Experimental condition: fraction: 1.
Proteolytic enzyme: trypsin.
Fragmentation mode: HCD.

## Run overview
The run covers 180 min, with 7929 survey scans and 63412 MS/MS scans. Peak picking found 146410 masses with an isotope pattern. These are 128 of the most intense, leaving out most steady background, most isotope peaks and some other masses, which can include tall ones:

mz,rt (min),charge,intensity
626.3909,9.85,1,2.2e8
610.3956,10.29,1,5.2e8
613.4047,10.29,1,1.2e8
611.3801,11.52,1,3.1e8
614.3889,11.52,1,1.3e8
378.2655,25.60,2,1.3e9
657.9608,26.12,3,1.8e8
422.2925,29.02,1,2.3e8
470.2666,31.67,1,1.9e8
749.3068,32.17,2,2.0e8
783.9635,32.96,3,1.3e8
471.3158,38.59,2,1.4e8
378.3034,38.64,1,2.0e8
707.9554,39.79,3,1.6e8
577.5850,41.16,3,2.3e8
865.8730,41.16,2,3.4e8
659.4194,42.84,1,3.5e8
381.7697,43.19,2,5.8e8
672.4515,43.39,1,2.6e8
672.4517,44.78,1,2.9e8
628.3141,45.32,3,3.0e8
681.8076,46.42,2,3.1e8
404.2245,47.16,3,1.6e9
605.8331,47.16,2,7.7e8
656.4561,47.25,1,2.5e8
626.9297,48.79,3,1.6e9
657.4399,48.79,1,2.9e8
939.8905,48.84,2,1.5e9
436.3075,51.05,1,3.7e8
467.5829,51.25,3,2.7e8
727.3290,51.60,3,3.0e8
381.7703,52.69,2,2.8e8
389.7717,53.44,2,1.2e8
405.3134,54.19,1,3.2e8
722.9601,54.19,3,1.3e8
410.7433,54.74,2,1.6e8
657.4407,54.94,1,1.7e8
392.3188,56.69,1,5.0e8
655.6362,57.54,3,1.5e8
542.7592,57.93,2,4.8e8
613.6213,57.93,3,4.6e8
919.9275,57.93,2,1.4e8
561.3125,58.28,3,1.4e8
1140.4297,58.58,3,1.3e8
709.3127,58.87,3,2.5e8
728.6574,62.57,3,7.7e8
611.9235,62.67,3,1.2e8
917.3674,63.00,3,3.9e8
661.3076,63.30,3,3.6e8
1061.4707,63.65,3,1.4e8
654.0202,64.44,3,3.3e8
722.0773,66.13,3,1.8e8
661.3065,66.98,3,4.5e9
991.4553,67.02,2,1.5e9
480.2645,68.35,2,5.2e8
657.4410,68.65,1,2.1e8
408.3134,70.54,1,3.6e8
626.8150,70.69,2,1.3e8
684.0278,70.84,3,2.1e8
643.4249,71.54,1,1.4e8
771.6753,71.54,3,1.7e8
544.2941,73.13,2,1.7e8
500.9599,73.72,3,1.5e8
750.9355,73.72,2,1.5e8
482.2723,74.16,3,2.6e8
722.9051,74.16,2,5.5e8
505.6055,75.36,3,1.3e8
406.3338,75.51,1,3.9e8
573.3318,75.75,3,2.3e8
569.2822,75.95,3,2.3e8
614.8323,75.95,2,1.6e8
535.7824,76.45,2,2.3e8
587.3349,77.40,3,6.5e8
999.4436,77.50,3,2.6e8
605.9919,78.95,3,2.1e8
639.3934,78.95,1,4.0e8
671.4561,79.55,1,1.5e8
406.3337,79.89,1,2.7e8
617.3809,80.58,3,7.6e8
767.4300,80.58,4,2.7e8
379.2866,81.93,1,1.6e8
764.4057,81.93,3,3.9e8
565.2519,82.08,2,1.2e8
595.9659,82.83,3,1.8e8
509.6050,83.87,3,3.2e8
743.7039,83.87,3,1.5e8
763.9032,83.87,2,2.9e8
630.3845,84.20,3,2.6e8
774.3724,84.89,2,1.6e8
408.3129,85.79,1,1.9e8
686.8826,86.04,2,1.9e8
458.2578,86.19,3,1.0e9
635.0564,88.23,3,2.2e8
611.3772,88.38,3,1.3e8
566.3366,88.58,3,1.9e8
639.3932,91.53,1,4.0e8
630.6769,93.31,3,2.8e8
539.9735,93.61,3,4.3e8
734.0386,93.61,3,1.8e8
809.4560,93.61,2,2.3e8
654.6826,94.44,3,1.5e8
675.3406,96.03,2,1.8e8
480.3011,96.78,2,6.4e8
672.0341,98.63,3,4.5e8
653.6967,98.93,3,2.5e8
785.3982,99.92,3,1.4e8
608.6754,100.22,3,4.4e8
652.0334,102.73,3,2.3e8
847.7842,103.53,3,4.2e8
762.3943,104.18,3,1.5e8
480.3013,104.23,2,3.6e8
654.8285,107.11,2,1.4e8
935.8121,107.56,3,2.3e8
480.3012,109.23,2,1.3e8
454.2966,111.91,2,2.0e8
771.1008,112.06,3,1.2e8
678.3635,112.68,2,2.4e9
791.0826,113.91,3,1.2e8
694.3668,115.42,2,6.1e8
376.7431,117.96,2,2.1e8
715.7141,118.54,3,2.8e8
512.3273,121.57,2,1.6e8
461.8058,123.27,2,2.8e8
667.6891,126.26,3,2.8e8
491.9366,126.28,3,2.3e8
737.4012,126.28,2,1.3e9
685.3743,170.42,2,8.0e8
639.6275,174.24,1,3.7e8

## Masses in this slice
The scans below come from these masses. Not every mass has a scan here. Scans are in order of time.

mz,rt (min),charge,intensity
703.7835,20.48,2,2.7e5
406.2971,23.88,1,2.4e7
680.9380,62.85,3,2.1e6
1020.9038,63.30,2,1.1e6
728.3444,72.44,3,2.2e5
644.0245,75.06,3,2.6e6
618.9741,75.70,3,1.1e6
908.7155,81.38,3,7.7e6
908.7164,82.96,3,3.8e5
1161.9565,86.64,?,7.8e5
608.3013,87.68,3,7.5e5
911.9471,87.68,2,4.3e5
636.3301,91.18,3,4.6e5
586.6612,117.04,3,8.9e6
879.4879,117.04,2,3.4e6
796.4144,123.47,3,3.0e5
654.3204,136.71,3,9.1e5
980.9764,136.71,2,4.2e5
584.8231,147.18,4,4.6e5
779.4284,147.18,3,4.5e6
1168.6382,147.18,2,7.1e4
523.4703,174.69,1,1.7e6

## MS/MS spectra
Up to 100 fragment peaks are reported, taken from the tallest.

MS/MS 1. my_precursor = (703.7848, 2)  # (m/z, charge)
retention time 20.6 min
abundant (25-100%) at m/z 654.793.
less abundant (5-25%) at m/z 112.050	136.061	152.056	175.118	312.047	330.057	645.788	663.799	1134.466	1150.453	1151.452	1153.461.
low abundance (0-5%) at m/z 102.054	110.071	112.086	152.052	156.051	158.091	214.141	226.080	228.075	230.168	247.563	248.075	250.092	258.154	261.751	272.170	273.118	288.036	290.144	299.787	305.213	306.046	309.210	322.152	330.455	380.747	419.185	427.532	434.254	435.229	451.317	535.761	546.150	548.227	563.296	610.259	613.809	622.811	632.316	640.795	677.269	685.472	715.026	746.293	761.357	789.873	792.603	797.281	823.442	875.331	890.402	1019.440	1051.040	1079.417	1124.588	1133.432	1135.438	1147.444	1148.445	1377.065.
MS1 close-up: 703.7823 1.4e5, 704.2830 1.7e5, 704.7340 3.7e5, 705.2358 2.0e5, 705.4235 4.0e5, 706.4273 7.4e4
Best hit: (tmtpro)-EES(ph)EEEDR
Reliability: 0.99
Peak identities: 102.054 Imm-E, 112.086 Imm-R-NH3, 158.091 y1-NH3, 175.118 y1, 273.118 y2-NH3, 290.144 y2, 305.213 cleaved tag, 419.185 y3, 434.254 b1, 548.227 y4, 563.296 b2, 632.316 b3-H3PO4, 654.793 parent-H3PO4(2+), 677.269 y5, 746.293 y6-H3PO4, 761.357 b4-H3PO4, 875.331 y7-H3PO4, 890.402 b5-H3PO4, 1019.440 b6-H3PO4, 1134.466 b7-H3PO4

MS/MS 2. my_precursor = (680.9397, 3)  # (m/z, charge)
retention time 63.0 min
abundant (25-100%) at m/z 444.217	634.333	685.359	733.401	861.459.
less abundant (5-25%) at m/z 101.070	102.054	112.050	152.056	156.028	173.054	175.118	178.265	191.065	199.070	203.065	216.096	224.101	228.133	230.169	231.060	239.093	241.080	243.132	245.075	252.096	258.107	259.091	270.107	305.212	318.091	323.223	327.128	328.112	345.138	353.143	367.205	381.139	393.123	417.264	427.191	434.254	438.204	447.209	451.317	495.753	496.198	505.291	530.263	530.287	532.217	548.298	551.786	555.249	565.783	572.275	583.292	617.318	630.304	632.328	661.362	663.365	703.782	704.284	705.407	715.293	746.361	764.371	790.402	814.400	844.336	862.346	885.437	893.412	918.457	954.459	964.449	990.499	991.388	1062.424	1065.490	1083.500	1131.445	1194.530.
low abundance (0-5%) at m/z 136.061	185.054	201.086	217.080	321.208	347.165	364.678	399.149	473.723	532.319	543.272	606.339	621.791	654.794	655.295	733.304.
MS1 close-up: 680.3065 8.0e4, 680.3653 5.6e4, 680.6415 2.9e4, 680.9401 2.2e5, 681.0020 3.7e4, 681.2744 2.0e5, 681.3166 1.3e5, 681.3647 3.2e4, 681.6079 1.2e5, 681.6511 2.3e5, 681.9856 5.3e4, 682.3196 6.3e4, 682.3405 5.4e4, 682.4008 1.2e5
Best hit: (tmtpro)-SS(ph)SSEEASQELESDDG
Reliability: 0.50
Next best: (tmtpro)-SSS(ph)SEEASQELESDDG [0.25]; (tmtpro)-S(ph)SSSEEASQELESDDG [0.10]; (tmtpro)-SSSS(ph)EEASQELESDDG [0.05]
Peak identities (top candidate): 101.070 Imm-Q, 102.054 Imm-E, 173.054 y2-H2O, 191.065 y2, 305.212 cleaved tag, 393.123 y4, 548.298 b3-H3PO4, 715.293 b4-H2O, 733.304 b4, 764.371 b5-H3PO4, 844.336 b5-H2O, 862.346 b5, 893.412 b6-H3PO4, 964.449 b7-H3PO4, 991.388 b6, 1062.424 b7, 1131.445 b8-H2O

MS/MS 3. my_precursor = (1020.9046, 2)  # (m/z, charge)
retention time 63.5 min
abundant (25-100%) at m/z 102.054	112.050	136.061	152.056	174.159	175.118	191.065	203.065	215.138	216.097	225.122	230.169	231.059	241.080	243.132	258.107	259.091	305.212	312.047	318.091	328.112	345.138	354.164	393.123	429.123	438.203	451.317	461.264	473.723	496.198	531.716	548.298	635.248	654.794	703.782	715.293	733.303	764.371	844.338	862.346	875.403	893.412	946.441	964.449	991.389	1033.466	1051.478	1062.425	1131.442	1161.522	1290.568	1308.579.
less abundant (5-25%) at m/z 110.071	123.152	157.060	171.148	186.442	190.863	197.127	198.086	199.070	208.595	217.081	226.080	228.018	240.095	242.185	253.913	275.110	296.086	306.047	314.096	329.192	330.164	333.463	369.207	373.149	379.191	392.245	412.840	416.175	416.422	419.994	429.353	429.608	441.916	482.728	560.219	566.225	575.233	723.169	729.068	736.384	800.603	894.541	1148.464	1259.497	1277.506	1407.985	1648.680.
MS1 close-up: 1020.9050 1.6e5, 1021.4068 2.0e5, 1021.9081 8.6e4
Best hit: (tmtpro)-SS(ph)SSEEASQELESDDG
Reliability: 0.80
Next best: (tmtpro)-SSS(ph)SEEASQELESDDG [0.15]
Peak identities (top candidate): 102.054 Imm-E, 191.065 y2, 305.212 cleaved tag, 318.091 SDD internal, 330.164 LES internal, 345.138 SQE internal, 392.245 b1, 393.123 y4, 416.175 EASQ internal, 461.264 b2-H3PO4, 548.298 b3-H3PO4, 635.248 y6, 715.293 b4-H2O, 733.303 b4, 764.371 b5-H3PO4, 844.338 b5-H2O, 862.346 b5, 893.412 b6-H3PO4, 964.449 b7-H3PO4, 991.389 b6, 1051.478 b8-H3PO4, 1062.425 b7, 1131.442 b8-H2O, 1259.497 b9-H2O, 1277.506 b9, 1308.579 b10-H3PO4, 1648.680 b12

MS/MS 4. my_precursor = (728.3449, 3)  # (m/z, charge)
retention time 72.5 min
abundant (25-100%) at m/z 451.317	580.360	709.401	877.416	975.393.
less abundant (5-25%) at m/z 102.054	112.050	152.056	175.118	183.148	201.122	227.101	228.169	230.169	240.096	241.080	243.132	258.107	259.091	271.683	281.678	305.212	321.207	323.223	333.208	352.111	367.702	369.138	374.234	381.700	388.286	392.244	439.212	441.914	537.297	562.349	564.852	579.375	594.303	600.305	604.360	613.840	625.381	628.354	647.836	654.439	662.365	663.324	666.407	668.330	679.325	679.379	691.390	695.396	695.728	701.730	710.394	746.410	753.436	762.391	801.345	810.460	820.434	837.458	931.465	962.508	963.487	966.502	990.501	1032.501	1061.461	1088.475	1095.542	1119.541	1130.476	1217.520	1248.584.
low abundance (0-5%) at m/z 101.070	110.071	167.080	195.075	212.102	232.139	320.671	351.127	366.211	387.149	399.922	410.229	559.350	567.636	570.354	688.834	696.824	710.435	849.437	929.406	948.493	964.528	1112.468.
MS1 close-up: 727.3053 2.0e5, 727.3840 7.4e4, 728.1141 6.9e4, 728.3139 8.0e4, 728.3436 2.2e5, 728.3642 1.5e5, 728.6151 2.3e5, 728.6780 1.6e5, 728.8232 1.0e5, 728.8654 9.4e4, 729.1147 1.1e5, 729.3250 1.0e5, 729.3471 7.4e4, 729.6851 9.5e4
Best hit: (tmtpro)-SSDS(ph)VDIEEQEEK(tmtpro)
Reliability: 0.95
Peak identities: 101.070 Imm-Q, 102.054 Imm-E, 240.096 EQ-H2O internal, 241.080 EE-H2O internal, 243.132 IE internal, 258.107 EQ internal, 259.091 EE internal, 281.678 y2-H2O(2+), 305.212 cleaved tag, 369.138 EEQ-H2O internal, 387.149 EEQ internal, 392.244 b1, 410.229 y4-H2O(2+), 451.317 y1, 562.349 y2-H2O, 580.360 y2, 594.303 b3, 663.324 b4-H3PO4, 691.390 y3-H2O, 709.401 y3, 762.391 b5-H3PO4, 820.434 y4-NH3, 837.458 y4, 877.416 b6-H3PO4, 948.493 y5-H2O, 966.502 y5, 975.393 b6, 990.501 b7-H3PO4, 1088.475 b7, 1095.542 y6, 1119.541 b8-H3PO4, 1217.520 b8, 1248.584 b9-H3PO4

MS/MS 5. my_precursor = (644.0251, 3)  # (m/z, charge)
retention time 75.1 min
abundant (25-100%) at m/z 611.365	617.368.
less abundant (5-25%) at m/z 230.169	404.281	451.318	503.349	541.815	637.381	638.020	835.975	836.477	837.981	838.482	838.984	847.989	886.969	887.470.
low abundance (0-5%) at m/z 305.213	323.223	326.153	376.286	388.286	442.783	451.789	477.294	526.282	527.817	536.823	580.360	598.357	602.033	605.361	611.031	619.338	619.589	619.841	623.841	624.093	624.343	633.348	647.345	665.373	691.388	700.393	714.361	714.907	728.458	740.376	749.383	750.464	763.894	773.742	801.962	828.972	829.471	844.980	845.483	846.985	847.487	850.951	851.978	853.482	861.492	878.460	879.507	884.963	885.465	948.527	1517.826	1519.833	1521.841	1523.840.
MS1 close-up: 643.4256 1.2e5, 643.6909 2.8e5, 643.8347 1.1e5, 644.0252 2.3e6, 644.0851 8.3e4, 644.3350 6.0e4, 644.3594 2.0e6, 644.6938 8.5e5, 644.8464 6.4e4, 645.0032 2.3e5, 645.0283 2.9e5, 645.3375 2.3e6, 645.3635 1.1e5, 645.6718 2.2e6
Best hit: (tmtpro)-VVPQRS(ph)EIGEK(tmtpro)
Reliability: 0.99
Peak identities: 305.213 cleaved tag, 376.286 a1, 404.281 b1, 442.783 b5(2+), 451.318 y1, 477.294 b6-H3PO4(2+), 503.349 b2, 526.282 b6(2+), 541.815 b7-H3PO4(2+), 580.360 y2, 598.357 b8-H3PO4(2+), 611.365 parent-H3PO4(3+), 637.381 y3, 638.020 parent-H2O(3+), 647.345 b8(2+), 665.373 y9-H3PO4(2+), 691.388 b10-H3PO4(2+), 714.361 y9(2+), 714.907 y10-H3PO4(2+), 728.458 b4, 740.376 b10(2+), 750.464 y4, 763.894 y10(2+), 861.492 y5-H2O, 879.507 y5, 948.527 y6-H3PO4

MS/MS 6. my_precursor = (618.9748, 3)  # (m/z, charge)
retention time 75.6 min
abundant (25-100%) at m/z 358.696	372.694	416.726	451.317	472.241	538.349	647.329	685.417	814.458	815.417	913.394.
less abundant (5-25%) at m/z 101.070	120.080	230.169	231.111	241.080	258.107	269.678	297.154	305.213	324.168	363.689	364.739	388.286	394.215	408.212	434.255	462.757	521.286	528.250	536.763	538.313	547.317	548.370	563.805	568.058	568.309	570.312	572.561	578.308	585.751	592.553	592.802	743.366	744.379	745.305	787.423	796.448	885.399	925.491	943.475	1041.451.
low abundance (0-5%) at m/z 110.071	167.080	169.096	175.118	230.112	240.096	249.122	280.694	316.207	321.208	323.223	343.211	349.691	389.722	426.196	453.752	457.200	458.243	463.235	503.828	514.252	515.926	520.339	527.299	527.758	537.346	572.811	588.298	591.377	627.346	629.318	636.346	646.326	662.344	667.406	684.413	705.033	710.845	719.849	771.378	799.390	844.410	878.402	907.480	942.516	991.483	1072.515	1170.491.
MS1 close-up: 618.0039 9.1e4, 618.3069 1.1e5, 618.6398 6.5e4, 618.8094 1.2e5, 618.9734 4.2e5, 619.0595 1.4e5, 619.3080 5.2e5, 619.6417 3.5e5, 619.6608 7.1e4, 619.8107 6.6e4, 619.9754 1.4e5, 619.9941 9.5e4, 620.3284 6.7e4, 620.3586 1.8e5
Best hit: (tmtpro)-ESGS(ph)PAQEFSK(tmtpro)
Reliability: 0.99
Peak identities: 101.070 Imm-Q, 120.080 Imm-F, 169.096 PA internal, 230.112 QE-CO internal, 240.096 QE-H2O internal, 258.107 QE internal, 269.678 y2(2+), 297.154 PAQ internal, 305.213 cleaved tag, 343.211 y3(2+), 426.196 PAQE internal, 434.255 b1, 451.317 y1, 462.757 y5-H2O(2+), 520.339 y2-H2O, 521.286 b2, 538.349 y2, 578.308 b3, 647.329 b4-H3PO4, 662.344 y10-H3PO4(2+), 667.406 y3-H2O, 685.417 y3, 744.379 b5-H3PO4, 745.305 b4, 796.448 y4-H2O, 814.458 y4, 815.417 b6-H3PO4, 885.399 a6, 913.394 b6, 925.491 y5-NH3, 942.516 y5, 943.475 b7-H3PO4, 1041.451 b7, 1072.515 b8-H3PO4, 1170.491 b8

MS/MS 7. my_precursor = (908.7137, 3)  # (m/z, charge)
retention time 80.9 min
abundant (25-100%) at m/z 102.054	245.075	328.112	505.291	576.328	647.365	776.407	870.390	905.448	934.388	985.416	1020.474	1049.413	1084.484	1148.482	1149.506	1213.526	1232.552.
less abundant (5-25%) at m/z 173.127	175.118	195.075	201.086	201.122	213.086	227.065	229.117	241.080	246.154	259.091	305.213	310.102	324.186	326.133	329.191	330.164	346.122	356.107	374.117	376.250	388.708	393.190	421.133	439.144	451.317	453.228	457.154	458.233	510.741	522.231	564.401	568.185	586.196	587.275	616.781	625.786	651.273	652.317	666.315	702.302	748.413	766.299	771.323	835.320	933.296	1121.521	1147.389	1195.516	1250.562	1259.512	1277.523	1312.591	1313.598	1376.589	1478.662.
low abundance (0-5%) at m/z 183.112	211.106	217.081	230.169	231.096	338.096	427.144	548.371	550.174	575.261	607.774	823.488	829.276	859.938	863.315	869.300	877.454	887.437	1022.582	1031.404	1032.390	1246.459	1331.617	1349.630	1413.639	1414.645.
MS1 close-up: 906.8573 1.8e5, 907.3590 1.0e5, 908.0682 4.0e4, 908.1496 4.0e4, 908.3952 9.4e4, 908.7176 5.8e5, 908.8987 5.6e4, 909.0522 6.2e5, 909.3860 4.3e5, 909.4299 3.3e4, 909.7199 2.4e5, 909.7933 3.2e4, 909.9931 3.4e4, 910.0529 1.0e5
Best hit: (tmtpro)-AEAAEEDETVEVDVS(ph)DEEM(ox)AR
Reliability: 0.99
Peak identities: 102.054 Imm-E, 173.127 TV-CO internal, 175.118 y1, 183.112 TV-H2O internal, 201.086 EA internal, 201.122 TV internal, 211.106 VE-H2O internal, 213.086 ET-H2O internal, 217.081 ED-CO internal, 227.065 ED-H2O internal, 229.117 VE internal, 231.096 ET internal, 241.080 EE-H2O internal, 245.075 ED internal, 246.154 y2, 259.091 EE internal, 305.213 cleaved tag, 328.112 DET-H2O internal, 329.191 y3-CH4SO, 330.164 ETV internal, 346.122 DET internal, 356.107 EED-H2O internal, 374.117 EED internal, 376.250 b1, 393.190 y3, 458.233 y4-CH4SO, 505.291 b2, 522.231 y4, 576.328 b3, 587.275 y5-CH4SO, 647.365 b4, 651.273 y5, 702.302 y6-CH4SO, 748.413 a5, 766.299 y6, 776.407 b5, 835.320 y7-H3PO4, 869.300 y7-CH4SO, 877.454 a6, 887.437 b6-H2O, 905.448 b6, 933.296 y7, 934.388 y8-H3PO4, 1020.474 b7, 1049.413 y9-H3PO4, 1121.521 a8, 1147.389 y9, 1148.482 y10-H3PO4, 1149.506 b8, 1232.552 b9-H2O, 1246.459 y10, 1250.562 b9, 1277.523 y11-H3PO4, 1331.617 b10-H2O, 1349.630 b10, 1376.589 y12-H3PO4, 1478.662 b11

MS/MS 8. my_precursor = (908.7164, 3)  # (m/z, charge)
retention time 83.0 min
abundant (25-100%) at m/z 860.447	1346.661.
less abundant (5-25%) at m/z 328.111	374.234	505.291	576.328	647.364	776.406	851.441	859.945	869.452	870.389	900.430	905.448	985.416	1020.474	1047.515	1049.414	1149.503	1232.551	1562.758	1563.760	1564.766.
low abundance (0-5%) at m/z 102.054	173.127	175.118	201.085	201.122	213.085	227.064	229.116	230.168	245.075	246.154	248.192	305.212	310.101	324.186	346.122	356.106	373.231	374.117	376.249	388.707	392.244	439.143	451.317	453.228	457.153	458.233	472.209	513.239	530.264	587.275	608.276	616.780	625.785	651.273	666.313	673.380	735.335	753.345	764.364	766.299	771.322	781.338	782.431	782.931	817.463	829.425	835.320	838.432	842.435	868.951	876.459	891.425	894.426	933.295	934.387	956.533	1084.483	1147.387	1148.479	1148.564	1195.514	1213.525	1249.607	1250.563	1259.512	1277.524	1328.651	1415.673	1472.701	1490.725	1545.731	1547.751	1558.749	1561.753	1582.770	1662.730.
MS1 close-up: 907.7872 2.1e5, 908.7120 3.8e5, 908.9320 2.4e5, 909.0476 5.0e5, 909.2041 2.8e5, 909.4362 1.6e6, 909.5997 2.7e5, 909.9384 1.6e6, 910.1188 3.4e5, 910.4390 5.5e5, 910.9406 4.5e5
Same precursor as scan 7, but 2 min later. Recurring here: scan 7's b7, b9, y1, y2, y5, y6, y7 and y9.
Best hit: (tmtpro)-AEAAEEDETVEVDVS(ph)DEEM(ox)AR
Reliability: 0.99
Peak identities: 102.054 Imm-E, 175.118 y1, 246.154 y2, 305.212 cleaved tag, 328.111 DET-H2O internal, 346.122 DET internal, 356.106 EED-H2O internal, 374.117 EED internal, 376.249 b1, 458.233 y4-CH4SO, 505.291 b2, 576.328 b3, 587.275 y5-CH4SO, 647.364 b4, 651.273 y5, 766.299 y6, 776.406 b5, 835.320 y7-H3PO4, 905.448 b6, 933.295 y7, 934.387 y8-H3PO4, 1020.474 b7, 1049.414 y9-H3PO4, 1147.387 y9, 1148.479 y10-H3PO4, 1232.551 b9-H2O, 1250.563 b9, 1277.524 y11-H3PO4

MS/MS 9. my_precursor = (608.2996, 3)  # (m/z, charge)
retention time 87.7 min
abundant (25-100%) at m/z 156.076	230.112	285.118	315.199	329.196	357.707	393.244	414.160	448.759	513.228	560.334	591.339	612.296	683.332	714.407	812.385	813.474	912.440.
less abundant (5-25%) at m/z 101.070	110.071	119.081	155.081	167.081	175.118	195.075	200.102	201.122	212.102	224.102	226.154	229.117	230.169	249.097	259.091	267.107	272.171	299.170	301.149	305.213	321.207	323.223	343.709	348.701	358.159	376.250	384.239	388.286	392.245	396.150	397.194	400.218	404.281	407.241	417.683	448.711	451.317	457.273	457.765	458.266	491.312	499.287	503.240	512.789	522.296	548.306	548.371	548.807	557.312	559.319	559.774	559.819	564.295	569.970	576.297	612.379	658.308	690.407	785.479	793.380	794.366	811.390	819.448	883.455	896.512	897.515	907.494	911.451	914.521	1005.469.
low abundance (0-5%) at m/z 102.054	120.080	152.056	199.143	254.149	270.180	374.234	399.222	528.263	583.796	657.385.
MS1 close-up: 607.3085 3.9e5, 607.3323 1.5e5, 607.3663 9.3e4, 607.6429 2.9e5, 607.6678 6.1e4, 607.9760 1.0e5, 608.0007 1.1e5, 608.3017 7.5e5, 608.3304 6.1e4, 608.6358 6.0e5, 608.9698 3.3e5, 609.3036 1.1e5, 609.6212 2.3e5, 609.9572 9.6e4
Best hit: (tmtpro)-SVS(ph)PGVTQAVVEEH
Reliability: 0.99
Peak identities: 101.070 Imm-Q, 102.054 Imm-E, 110.071 Imm-H, 155.081 PG internal, 156.076 y1, 199.143 VV internal, 200.102 QA internal, 201.122 VT internal, 212.102 TQ-H2O internal, 229.117 VE internal, 230.112 TQ internal, 254.149 PGV internal, 259.091 EE internal, 267.107 y2-H2O, 270.180 AVV internal, 285.118 y2, 299.170 QAV internal, 301.149 TQA internal, 305.213 cleaved tag, 358.159 VEE internal, 392.245 b1, 396.150 y3-H2O, 397.194 y7-H2O(2+), 399.222 AVVE internal, 400.218 VTQA internal, 414.160 y3, 491.312 b2, 513.228 y4, 560.334 b3-H3PO4, 612.296 y5, 657.385 b4-H3PO4, 658.308 b3, 683.332 y6, 714.407 b5-H3PO4, 793.380 y7-H2O, 794.366 b5-H2O, 811.390 y7, 812.385 b5, 813.474 b6-H3PO4, 883.455 a6, 911.451 b6, 912.440 y8, 914.521 b7-H3PO4

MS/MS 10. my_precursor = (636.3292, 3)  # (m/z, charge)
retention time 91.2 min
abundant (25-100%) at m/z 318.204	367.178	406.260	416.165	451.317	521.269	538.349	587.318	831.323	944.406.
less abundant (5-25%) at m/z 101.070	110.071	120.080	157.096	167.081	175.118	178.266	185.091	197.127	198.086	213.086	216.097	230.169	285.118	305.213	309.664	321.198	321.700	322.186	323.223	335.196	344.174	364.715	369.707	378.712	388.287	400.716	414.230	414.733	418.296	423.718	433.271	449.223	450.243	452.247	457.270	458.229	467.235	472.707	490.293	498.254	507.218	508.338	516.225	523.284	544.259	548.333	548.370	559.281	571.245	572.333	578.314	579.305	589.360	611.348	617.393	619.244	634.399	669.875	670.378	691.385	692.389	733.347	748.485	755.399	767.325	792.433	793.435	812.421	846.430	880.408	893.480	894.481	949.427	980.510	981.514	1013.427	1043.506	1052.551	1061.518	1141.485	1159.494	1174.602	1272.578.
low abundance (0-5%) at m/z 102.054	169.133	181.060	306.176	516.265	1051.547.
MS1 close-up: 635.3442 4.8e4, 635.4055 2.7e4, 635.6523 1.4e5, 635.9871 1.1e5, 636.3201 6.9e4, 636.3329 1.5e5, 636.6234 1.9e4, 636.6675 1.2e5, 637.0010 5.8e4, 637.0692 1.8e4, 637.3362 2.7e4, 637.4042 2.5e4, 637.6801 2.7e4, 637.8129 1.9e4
Best hit: (tmtpro)-M(ox)S(ph)PDLSQIPSK(tmtpro)
Reliability: 0.99
Peak identities: 101.070 Imm-Q, 305.213 cleaved tag, 318.204 y3(2+), 451.317 y1, 452.247 b1, 521.269 b2-H3PO4, 538.349 y2, 617.393 y3-H2O, 619.244 b2, 733.347 b4-H3PO4, 748.485 y4, 767.325 b4-CH4SO, 831.323 b4, 846.430 b5-H3PO4, 880.408 b5-CH4SO, 944.406 b5, 1013.427 b6-H2O, 1061.518 b7-H3PO4, 1141.485 b7-H2O, 1159.494 b7, 1174.602 b8-H3PO4, 1272.578 b8

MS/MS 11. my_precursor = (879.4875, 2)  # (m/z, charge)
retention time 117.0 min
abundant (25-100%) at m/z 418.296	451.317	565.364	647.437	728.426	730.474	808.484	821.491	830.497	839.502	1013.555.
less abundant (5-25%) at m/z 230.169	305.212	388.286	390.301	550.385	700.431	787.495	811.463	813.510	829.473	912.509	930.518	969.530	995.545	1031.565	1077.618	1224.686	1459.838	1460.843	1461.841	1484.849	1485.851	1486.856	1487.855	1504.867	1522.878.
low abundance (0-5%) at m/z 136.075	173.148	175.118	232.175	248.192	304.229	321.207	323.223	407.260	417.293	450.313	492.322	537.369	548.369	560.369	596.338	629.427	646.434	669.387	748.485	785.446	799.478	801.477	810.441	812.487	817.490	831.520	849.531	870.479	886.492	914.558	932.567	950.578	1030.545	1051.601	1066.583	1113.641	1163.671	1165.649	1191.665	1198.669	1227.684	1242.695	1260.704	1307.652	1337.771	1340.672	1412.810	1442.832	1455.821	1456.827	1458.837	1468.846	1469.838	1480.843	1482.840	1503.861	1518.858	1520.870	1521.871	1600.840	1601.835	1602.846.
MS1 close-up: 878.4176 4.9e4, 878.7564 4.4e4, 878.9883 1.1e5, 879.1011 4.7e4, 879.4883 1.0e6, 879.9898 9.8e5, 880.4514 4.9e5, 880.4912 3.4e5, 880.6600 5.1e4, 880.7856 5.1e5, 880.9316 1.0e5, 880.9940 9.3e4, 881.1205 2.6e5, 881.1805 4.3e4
Best hit: (tmtpro)-IFYTTT(ph)PVK(tmtpro)
Reliability: 0.98
Peak identities: 136.075 Imm-Y, 305.212 cleaved tag, 390.301 a1, 418.296 b1, 451.317 y1, 537.369 a2, 550.385 y2, 565.364 b2, 629.427 y3-H2O, 647.437 y3, 700.431 a3, 728.426 b3, 730.474 y4-H3PO4, 801.477 a4, 810.441 y4-H2O, 811.463 b4-H2O, 829.473 b4, 830.497 parent-H3PO4(2+), 831.520 y5-H3PO4, 870.479 parent-H2O(2+), 912.509 b5-H2O, 930.518 b5, 932.567 y6-H3PO4, 1013.555 b6-H3PO4, 1030.545 y6, 1242.695 y8-H3PO4, 1307.652 b8, 1340.672 y8

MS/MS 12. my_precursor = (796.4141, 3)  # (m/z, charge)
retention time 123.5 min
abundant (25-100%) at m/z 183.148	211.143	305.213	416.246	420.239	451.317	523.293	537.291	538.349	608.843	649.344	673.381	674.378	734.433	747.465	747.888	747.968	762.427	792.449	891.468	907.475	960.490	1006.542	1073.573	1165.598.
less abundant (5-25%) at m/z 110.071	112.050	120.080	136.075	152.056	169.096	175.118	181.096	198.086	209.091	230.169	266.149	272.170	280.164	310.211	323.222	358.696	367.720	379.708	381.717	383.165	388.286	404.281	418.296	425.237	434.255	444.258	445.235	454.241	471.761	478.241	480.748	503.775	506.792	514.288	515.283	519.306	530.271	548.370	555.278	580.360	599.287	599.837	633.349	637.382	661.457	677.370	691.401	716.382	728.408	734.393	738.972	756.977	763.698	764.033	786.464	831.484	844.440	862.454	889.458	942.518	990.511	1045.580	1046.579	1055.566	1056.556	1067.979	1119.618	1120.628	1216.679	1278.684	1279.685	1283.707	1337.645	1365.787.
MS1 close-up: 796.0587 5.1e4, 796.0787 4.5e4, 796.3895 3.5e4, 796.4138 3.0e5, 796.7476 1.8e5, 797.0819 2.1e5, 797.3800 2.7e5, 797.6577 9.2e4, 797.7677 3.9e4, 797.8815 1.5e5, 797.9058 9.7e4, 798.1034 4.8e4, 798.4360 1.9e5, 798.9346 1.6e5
Best hit: (tmtpro)-DPGVITYDLPT(ph)PPGEK(tmtpro)
Reliability: 0.95
Peak identities: 136.075 Imm-Y, 305.213 cleaved tag, 367.720 y4(2+), 416.246 y5(2+), 420.239 b1, 451.317 y1, 555.278 y7(2+), 580.360 y2, 637.382 y3, 673.381 b4, 734.433 y4, 786.464 b5, 831.484 y5, 1165.598 b8, 1278.684 b9, 1279.685 b9 13C

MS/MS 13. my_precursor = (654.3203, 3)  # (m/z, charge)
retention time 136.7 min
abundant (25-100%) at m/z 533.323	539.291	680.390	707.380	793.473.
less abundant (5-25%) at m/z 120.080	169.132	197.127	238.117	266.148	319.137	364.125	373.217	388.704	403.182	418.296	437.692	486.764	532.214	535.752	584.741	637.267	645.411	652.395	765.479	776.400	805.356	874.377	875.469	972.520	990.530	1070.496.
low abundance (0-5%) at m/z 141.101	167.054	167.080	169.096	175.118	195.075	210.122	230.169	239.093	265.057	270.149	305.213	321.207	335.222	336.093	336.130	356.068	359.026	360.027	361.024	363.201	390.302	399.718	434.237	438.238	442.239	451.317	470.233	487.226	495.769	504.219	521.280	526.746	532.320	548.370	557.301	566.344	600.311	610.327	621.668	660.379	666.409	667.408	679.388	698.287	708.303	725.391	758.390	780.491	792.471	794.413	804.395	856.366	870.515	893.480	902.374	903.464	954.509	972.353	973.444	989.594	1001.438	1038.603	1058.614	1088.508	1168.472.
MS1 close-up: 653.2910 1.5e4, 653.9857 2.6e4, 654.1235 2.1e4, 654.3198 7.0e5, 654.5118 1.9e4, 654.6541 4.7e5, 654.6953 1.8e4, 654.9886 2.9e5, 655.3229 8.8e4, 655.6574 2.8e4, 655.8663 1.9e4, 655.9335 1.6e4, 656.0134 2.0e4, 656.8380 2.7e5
Best hit: (tmtpro)-IDFIPVS(ph)PAPS(ph)PTR
Reliability: 0.99
Peak identities: 120.080 Imm-F, 141.101 PA-CO internal, 169.096 PA internal, 169.132 PV-CO internal, 175.118 y1, 197.127 PV internal, 265.057 S(ph)P internal, 266.148 PAP internal, 270.149 y5-H3PO4(2+), 305.213 cleaved tag, 319.137 y5(2+), 336.093 S(ph)PA internal, 364.125 PVS(ph) internal, 373.217 y3, 390.302 a1, 403.182 y7(2+), 418.296 b1, 437.692 y8-H3PO4(2+), 442.239 y4-H3PO4, 487.226 y9-H3PO4(2+), 532.214 PVS(ph)PA internal, 533.323 b2, 535.752 y10-H3PO4(2+), 539.291 y5-H3PO4, 584.741 y10(2+), 610.327 y6-H3PO4, 637.267 y5, 652.395 a3, 680.390 b3, 707.380 y7-H3PO4, 708.303 y6, 765.479 a4, 793.473 b4, 805.356 y7, 874.377 y8-H3PO4, 972.353 y8, 973.444 y9-H3PO4, 989.594 b6, 1058.614 b7-H3PO4, 1070.496 y10-H3PO4, 1168.472 y10

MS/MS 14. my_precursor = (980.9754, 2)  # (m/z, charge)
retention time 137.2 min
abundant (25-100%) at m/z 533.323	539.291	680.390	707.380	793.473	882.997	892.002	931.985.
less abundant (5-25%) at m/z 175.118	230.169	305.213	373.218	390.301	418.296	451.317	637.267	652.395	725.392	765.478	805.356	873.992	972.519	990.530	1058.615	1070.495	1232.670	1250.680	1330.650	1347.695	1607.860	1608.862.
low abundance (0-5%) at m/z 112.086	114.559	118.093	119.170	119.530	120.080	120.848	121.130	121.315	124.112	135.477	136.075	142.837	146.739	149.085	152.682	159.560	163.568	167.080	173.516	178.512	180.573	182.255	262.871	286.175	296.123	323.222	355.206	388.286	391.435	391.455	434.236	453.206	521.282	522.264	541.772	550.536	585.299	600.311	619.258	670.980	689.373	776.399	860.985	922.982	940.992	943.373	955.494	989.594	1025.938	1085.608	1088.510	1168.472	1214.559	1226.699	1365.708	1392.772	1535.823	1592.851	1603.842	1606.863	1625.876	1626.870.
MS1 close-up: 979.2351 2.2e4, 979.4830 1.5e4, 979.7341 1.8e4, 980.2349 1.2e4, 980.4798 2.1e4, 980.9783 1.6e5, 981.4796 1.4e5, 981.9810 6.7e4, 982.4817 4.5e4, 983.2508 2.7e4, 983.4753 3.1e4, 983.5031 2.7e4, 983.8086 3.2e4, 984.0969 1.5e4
The same neutral mass as scan 13, in a different charge state. The peaks in common include that scan's b3, b4, b6, y1, y3, y5, y7 and y10.
Best hit: (tmtpro)-IDFIPVS(ph)PAPS(ph)PTR
Reliability: 0.98
Peak identities: 112.086 Imm-R-NH3, 120.080 Imm-F, 175.118 y1, 305.213 cleaved tag, 355.206 y3-H2O, 373.218 y3, 390.301 a1, 418.296 b1, 533.323 b2, 539.291 y5-H3PO4, 619.258 y5-H2O, 637.267 y5, 652.395 a3, 680.390 b3, 707.380 y7-H3PO4, 765.478 a4, 793.473 b4, 805.356 y7, 931.985 parent-H3PO4(2+), 989.594 b6, 1058.615 b7-H3PO4, 1070.495 y10-H3PO4, 1168.472 y10, 1226.699 b9-H3PO4, 1330.650 y12-H3PO4

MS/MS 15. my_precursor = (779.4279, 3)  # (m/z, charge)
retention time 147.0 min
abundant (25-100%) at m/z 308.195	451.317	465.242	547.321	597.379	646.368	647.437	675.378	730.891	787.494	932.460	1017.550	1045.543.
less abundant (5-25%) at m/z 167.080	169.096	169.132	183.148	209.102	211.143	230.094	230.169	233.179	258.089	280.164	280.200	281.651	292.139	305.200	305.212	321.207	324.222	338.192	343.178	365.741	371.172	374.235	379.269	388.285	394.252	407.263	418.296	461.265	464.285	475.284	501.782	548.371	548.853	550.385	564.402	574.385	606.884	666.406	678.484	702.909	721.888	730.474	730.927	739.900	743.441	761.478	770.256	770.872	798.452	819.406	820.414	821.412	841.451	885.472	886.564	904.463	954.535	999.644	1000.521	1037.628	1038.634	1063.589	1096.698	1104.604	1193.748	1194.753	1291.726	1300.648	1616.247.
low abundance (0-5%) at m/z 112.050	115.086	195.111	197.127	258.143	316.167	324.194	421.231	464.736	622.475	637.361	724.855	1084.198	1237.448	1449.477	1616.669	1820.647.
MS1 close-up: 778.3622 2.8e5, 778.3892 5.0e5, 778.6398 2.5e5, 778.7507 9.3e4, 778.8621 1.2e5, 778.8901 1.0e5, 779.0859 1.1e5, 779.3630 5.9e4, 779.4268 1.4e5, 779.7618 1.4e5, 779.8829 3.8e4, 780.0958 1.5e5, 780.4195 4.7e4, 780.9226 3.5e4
Best hit: (tmtpro)-C(cam)PLPC(cam)IPPLVGT(ph)PVK(tmtpro)
Reliability: 0.99
Peak identities: 169.132 PV-CO internal, 183.148 PL-CO internal, 195.111 PP internal, 197.127 PV internal, 211.143 PL internal, 230.094 PC(cam)-CO internal, 258.089 PC(cam) internal, 305.212 cleaved tag, 308.195 PLP internal, 324.222 y3(2+), 365.741 y4-H3PO4(2+), 371.172 LPC(cam) internal, 394.252 y5-H3PO4(2+), 407.263 PPLV internal, 451.317 y1, 464.285 PPLVG internal, 465.242 b1, 548.853 y8-H3PO4(2+), 550.385 y2, 597.379 y9-H3PO4(2+), 637.361 y9-H2O(2+), 646.368 y9(2+), 647.437 y3, 675.378 b3, 702.909 y10(2+), 730.474 y4-H3PO4, 787.494 y5-H3PO4, 885.472 y5, 886.564 y6-H3PO4, 904.463 a5, 932.460 b5, 999.644 y7-H3PO4, 1017.550 a6, 1045.543 b6, 1096.698 y8-H3PO4, 1193.748 y9-H3PO4, 1194.753 y9-H3PO4 13C, 1291.726 y9

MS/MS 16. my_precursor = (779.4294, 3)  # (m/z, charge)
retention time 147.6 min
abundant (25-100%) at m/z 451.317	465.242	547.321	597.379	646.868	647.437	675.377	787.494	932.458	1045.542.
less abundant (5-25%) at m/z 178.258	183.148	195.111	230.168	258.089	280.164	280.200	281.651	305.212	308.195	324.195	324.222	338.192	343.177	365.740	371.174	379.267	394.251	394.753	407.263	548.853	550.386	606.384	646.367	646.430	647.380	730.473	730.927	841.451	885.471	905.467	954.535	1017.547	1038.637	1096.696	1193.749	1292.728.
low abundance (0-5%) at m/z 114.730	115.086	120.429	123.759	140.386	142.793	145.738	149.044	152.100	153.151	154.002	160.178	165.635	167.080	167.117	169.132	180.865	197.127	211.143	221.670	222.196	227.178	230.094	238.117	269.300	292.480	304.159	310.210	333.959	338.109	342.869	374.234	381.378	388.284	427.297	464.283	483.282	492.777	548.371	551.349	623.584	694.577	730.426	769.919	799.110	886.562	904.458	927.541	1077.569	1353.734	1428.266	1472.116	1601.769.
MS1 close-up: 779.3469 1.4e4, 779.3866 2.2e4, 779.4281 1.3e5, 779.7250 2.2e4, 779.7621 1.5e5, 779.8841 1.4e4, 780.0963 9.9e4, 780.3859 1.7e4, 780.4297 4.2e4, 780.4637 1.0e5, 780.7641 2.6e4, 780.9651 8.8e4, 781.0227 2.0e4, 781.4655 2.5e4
The same precursor as scan 15. Shared peaks include scan 15's b5, b6, y1, y2, y3, y3(2+), y5 and y9(2+).
Best hit: (tmtpro)-C(cam)PLPC(cam)IPPLVGT(ph)PVK(tmtpro)
Reliability: 0.99
Peak identities: 167.117 PP-CO internal, 169.132 PV-CO internal, 183.148 PL-CO internal, 195.111 PP internal, 197.127 PV internal, 211.143 PL internal, 230.094 PC(cam)-CO internal, 258.089 PC(cam) internal, 305.212 cleaved tag, 308.195 PLP internal, 310.210 PLV internal, 324.222 y3(2+), 338.109 VGT(ph) internal, 365.740 y4-H3PO4(2+), 371.174 LPC(cam) internal, 394.251 y5-H3PO4(2+), 407.263 PPLV internal, 451.317 y1, 464.283 PPLVG internal, 465.242 b1, 492.777 y6(2+), 548.853 y8-H3PO4(2+), 550.386 y2, 597.379 y9-H3PO4(2+), 646.367 y9(2+), 646.868 y9(2+) 13C, 647.380 a3, 647.437 y3, 675.377 b3, 730.473 y4-H3PO4, 787.494 y5-H3PO4, 885.471 y5, 886.562 y6-H3PO4, 904.458 a5, 932.458 b5, 1017.547 a6, 1045.542 b6, 1096.696 y8-H3PO4, 1193.749 y9-H3PO4

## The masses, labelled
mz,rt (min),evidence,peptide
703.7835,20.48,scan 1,(tmtpro)-EES(ph)EEEDR
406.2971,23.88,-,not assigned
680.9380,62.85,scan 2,(tmtpro)-SS(ph)SSEEASQELESDDG (site uncertain)
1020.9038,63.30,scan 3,(tmtpro)-SS(ph)SSEEASQELESDDG (site uncertain)
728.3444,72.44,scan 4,(tmtpro)-SSDS(ph)VDIEEQEEK(tmtpro)
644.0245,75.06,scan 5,(tmtpro)-VVPQRS(ph)EIGEK(tmtpro)
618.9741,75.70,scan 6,(tmtpro)-ESGS(ph)PAQEFSK(tmtpro)
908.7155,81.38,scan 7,(tmtpro)-AEAAEEDETVEVDVS(ph)DEEM(ox)AR
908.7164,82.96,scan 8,(tmtpro)-AEAAEEDETVEVDVS(ph)DEEM(ox)AR
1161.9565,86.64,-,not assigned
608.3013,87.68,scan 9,(tmtpro)-SVS(ph)PGVTQAVVEEH
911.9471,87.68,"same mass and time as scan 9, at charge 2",(tmtpro)-SVS(ph)PGVTQAVVEEH
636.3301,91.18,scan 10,(tmtpro)-M(ox)S(ph)PDLSQIPSK(tmtpro)
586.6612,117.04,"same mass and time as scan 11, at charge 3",(tmtpro)-IFYTTT(ph)PVK(tmtpro)
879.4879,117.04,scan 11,(tmtpro)-IFYTTT(ph)PVK(tmtpro)
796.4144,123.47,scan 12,(tmtpro)-DPGVITYDLPT(ph)PPGEK(tmtpro)
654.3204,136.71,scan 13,(tmtpro)-IDFIPVS(ph)PAPS(ph)PTR
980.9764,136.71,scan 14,(tmtpro)-IDFIPVS(ph)PAPS(ph)PTR
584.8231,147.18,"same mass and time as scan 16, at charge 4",(tmtpro)-C(cam)PLPC(cam)IPPLVGT(ph)PVK(tmtpro)
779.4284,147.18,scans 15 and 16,(tmtpro)-C(cam)PLPC(cam)IPPLVGT(ph)PVK(tmtpro)
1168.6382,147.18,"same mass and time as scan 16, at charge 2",(tmtpro)-C(cam)PLPC(cam)IPPLVGT(ph)PVK(tmtpro)
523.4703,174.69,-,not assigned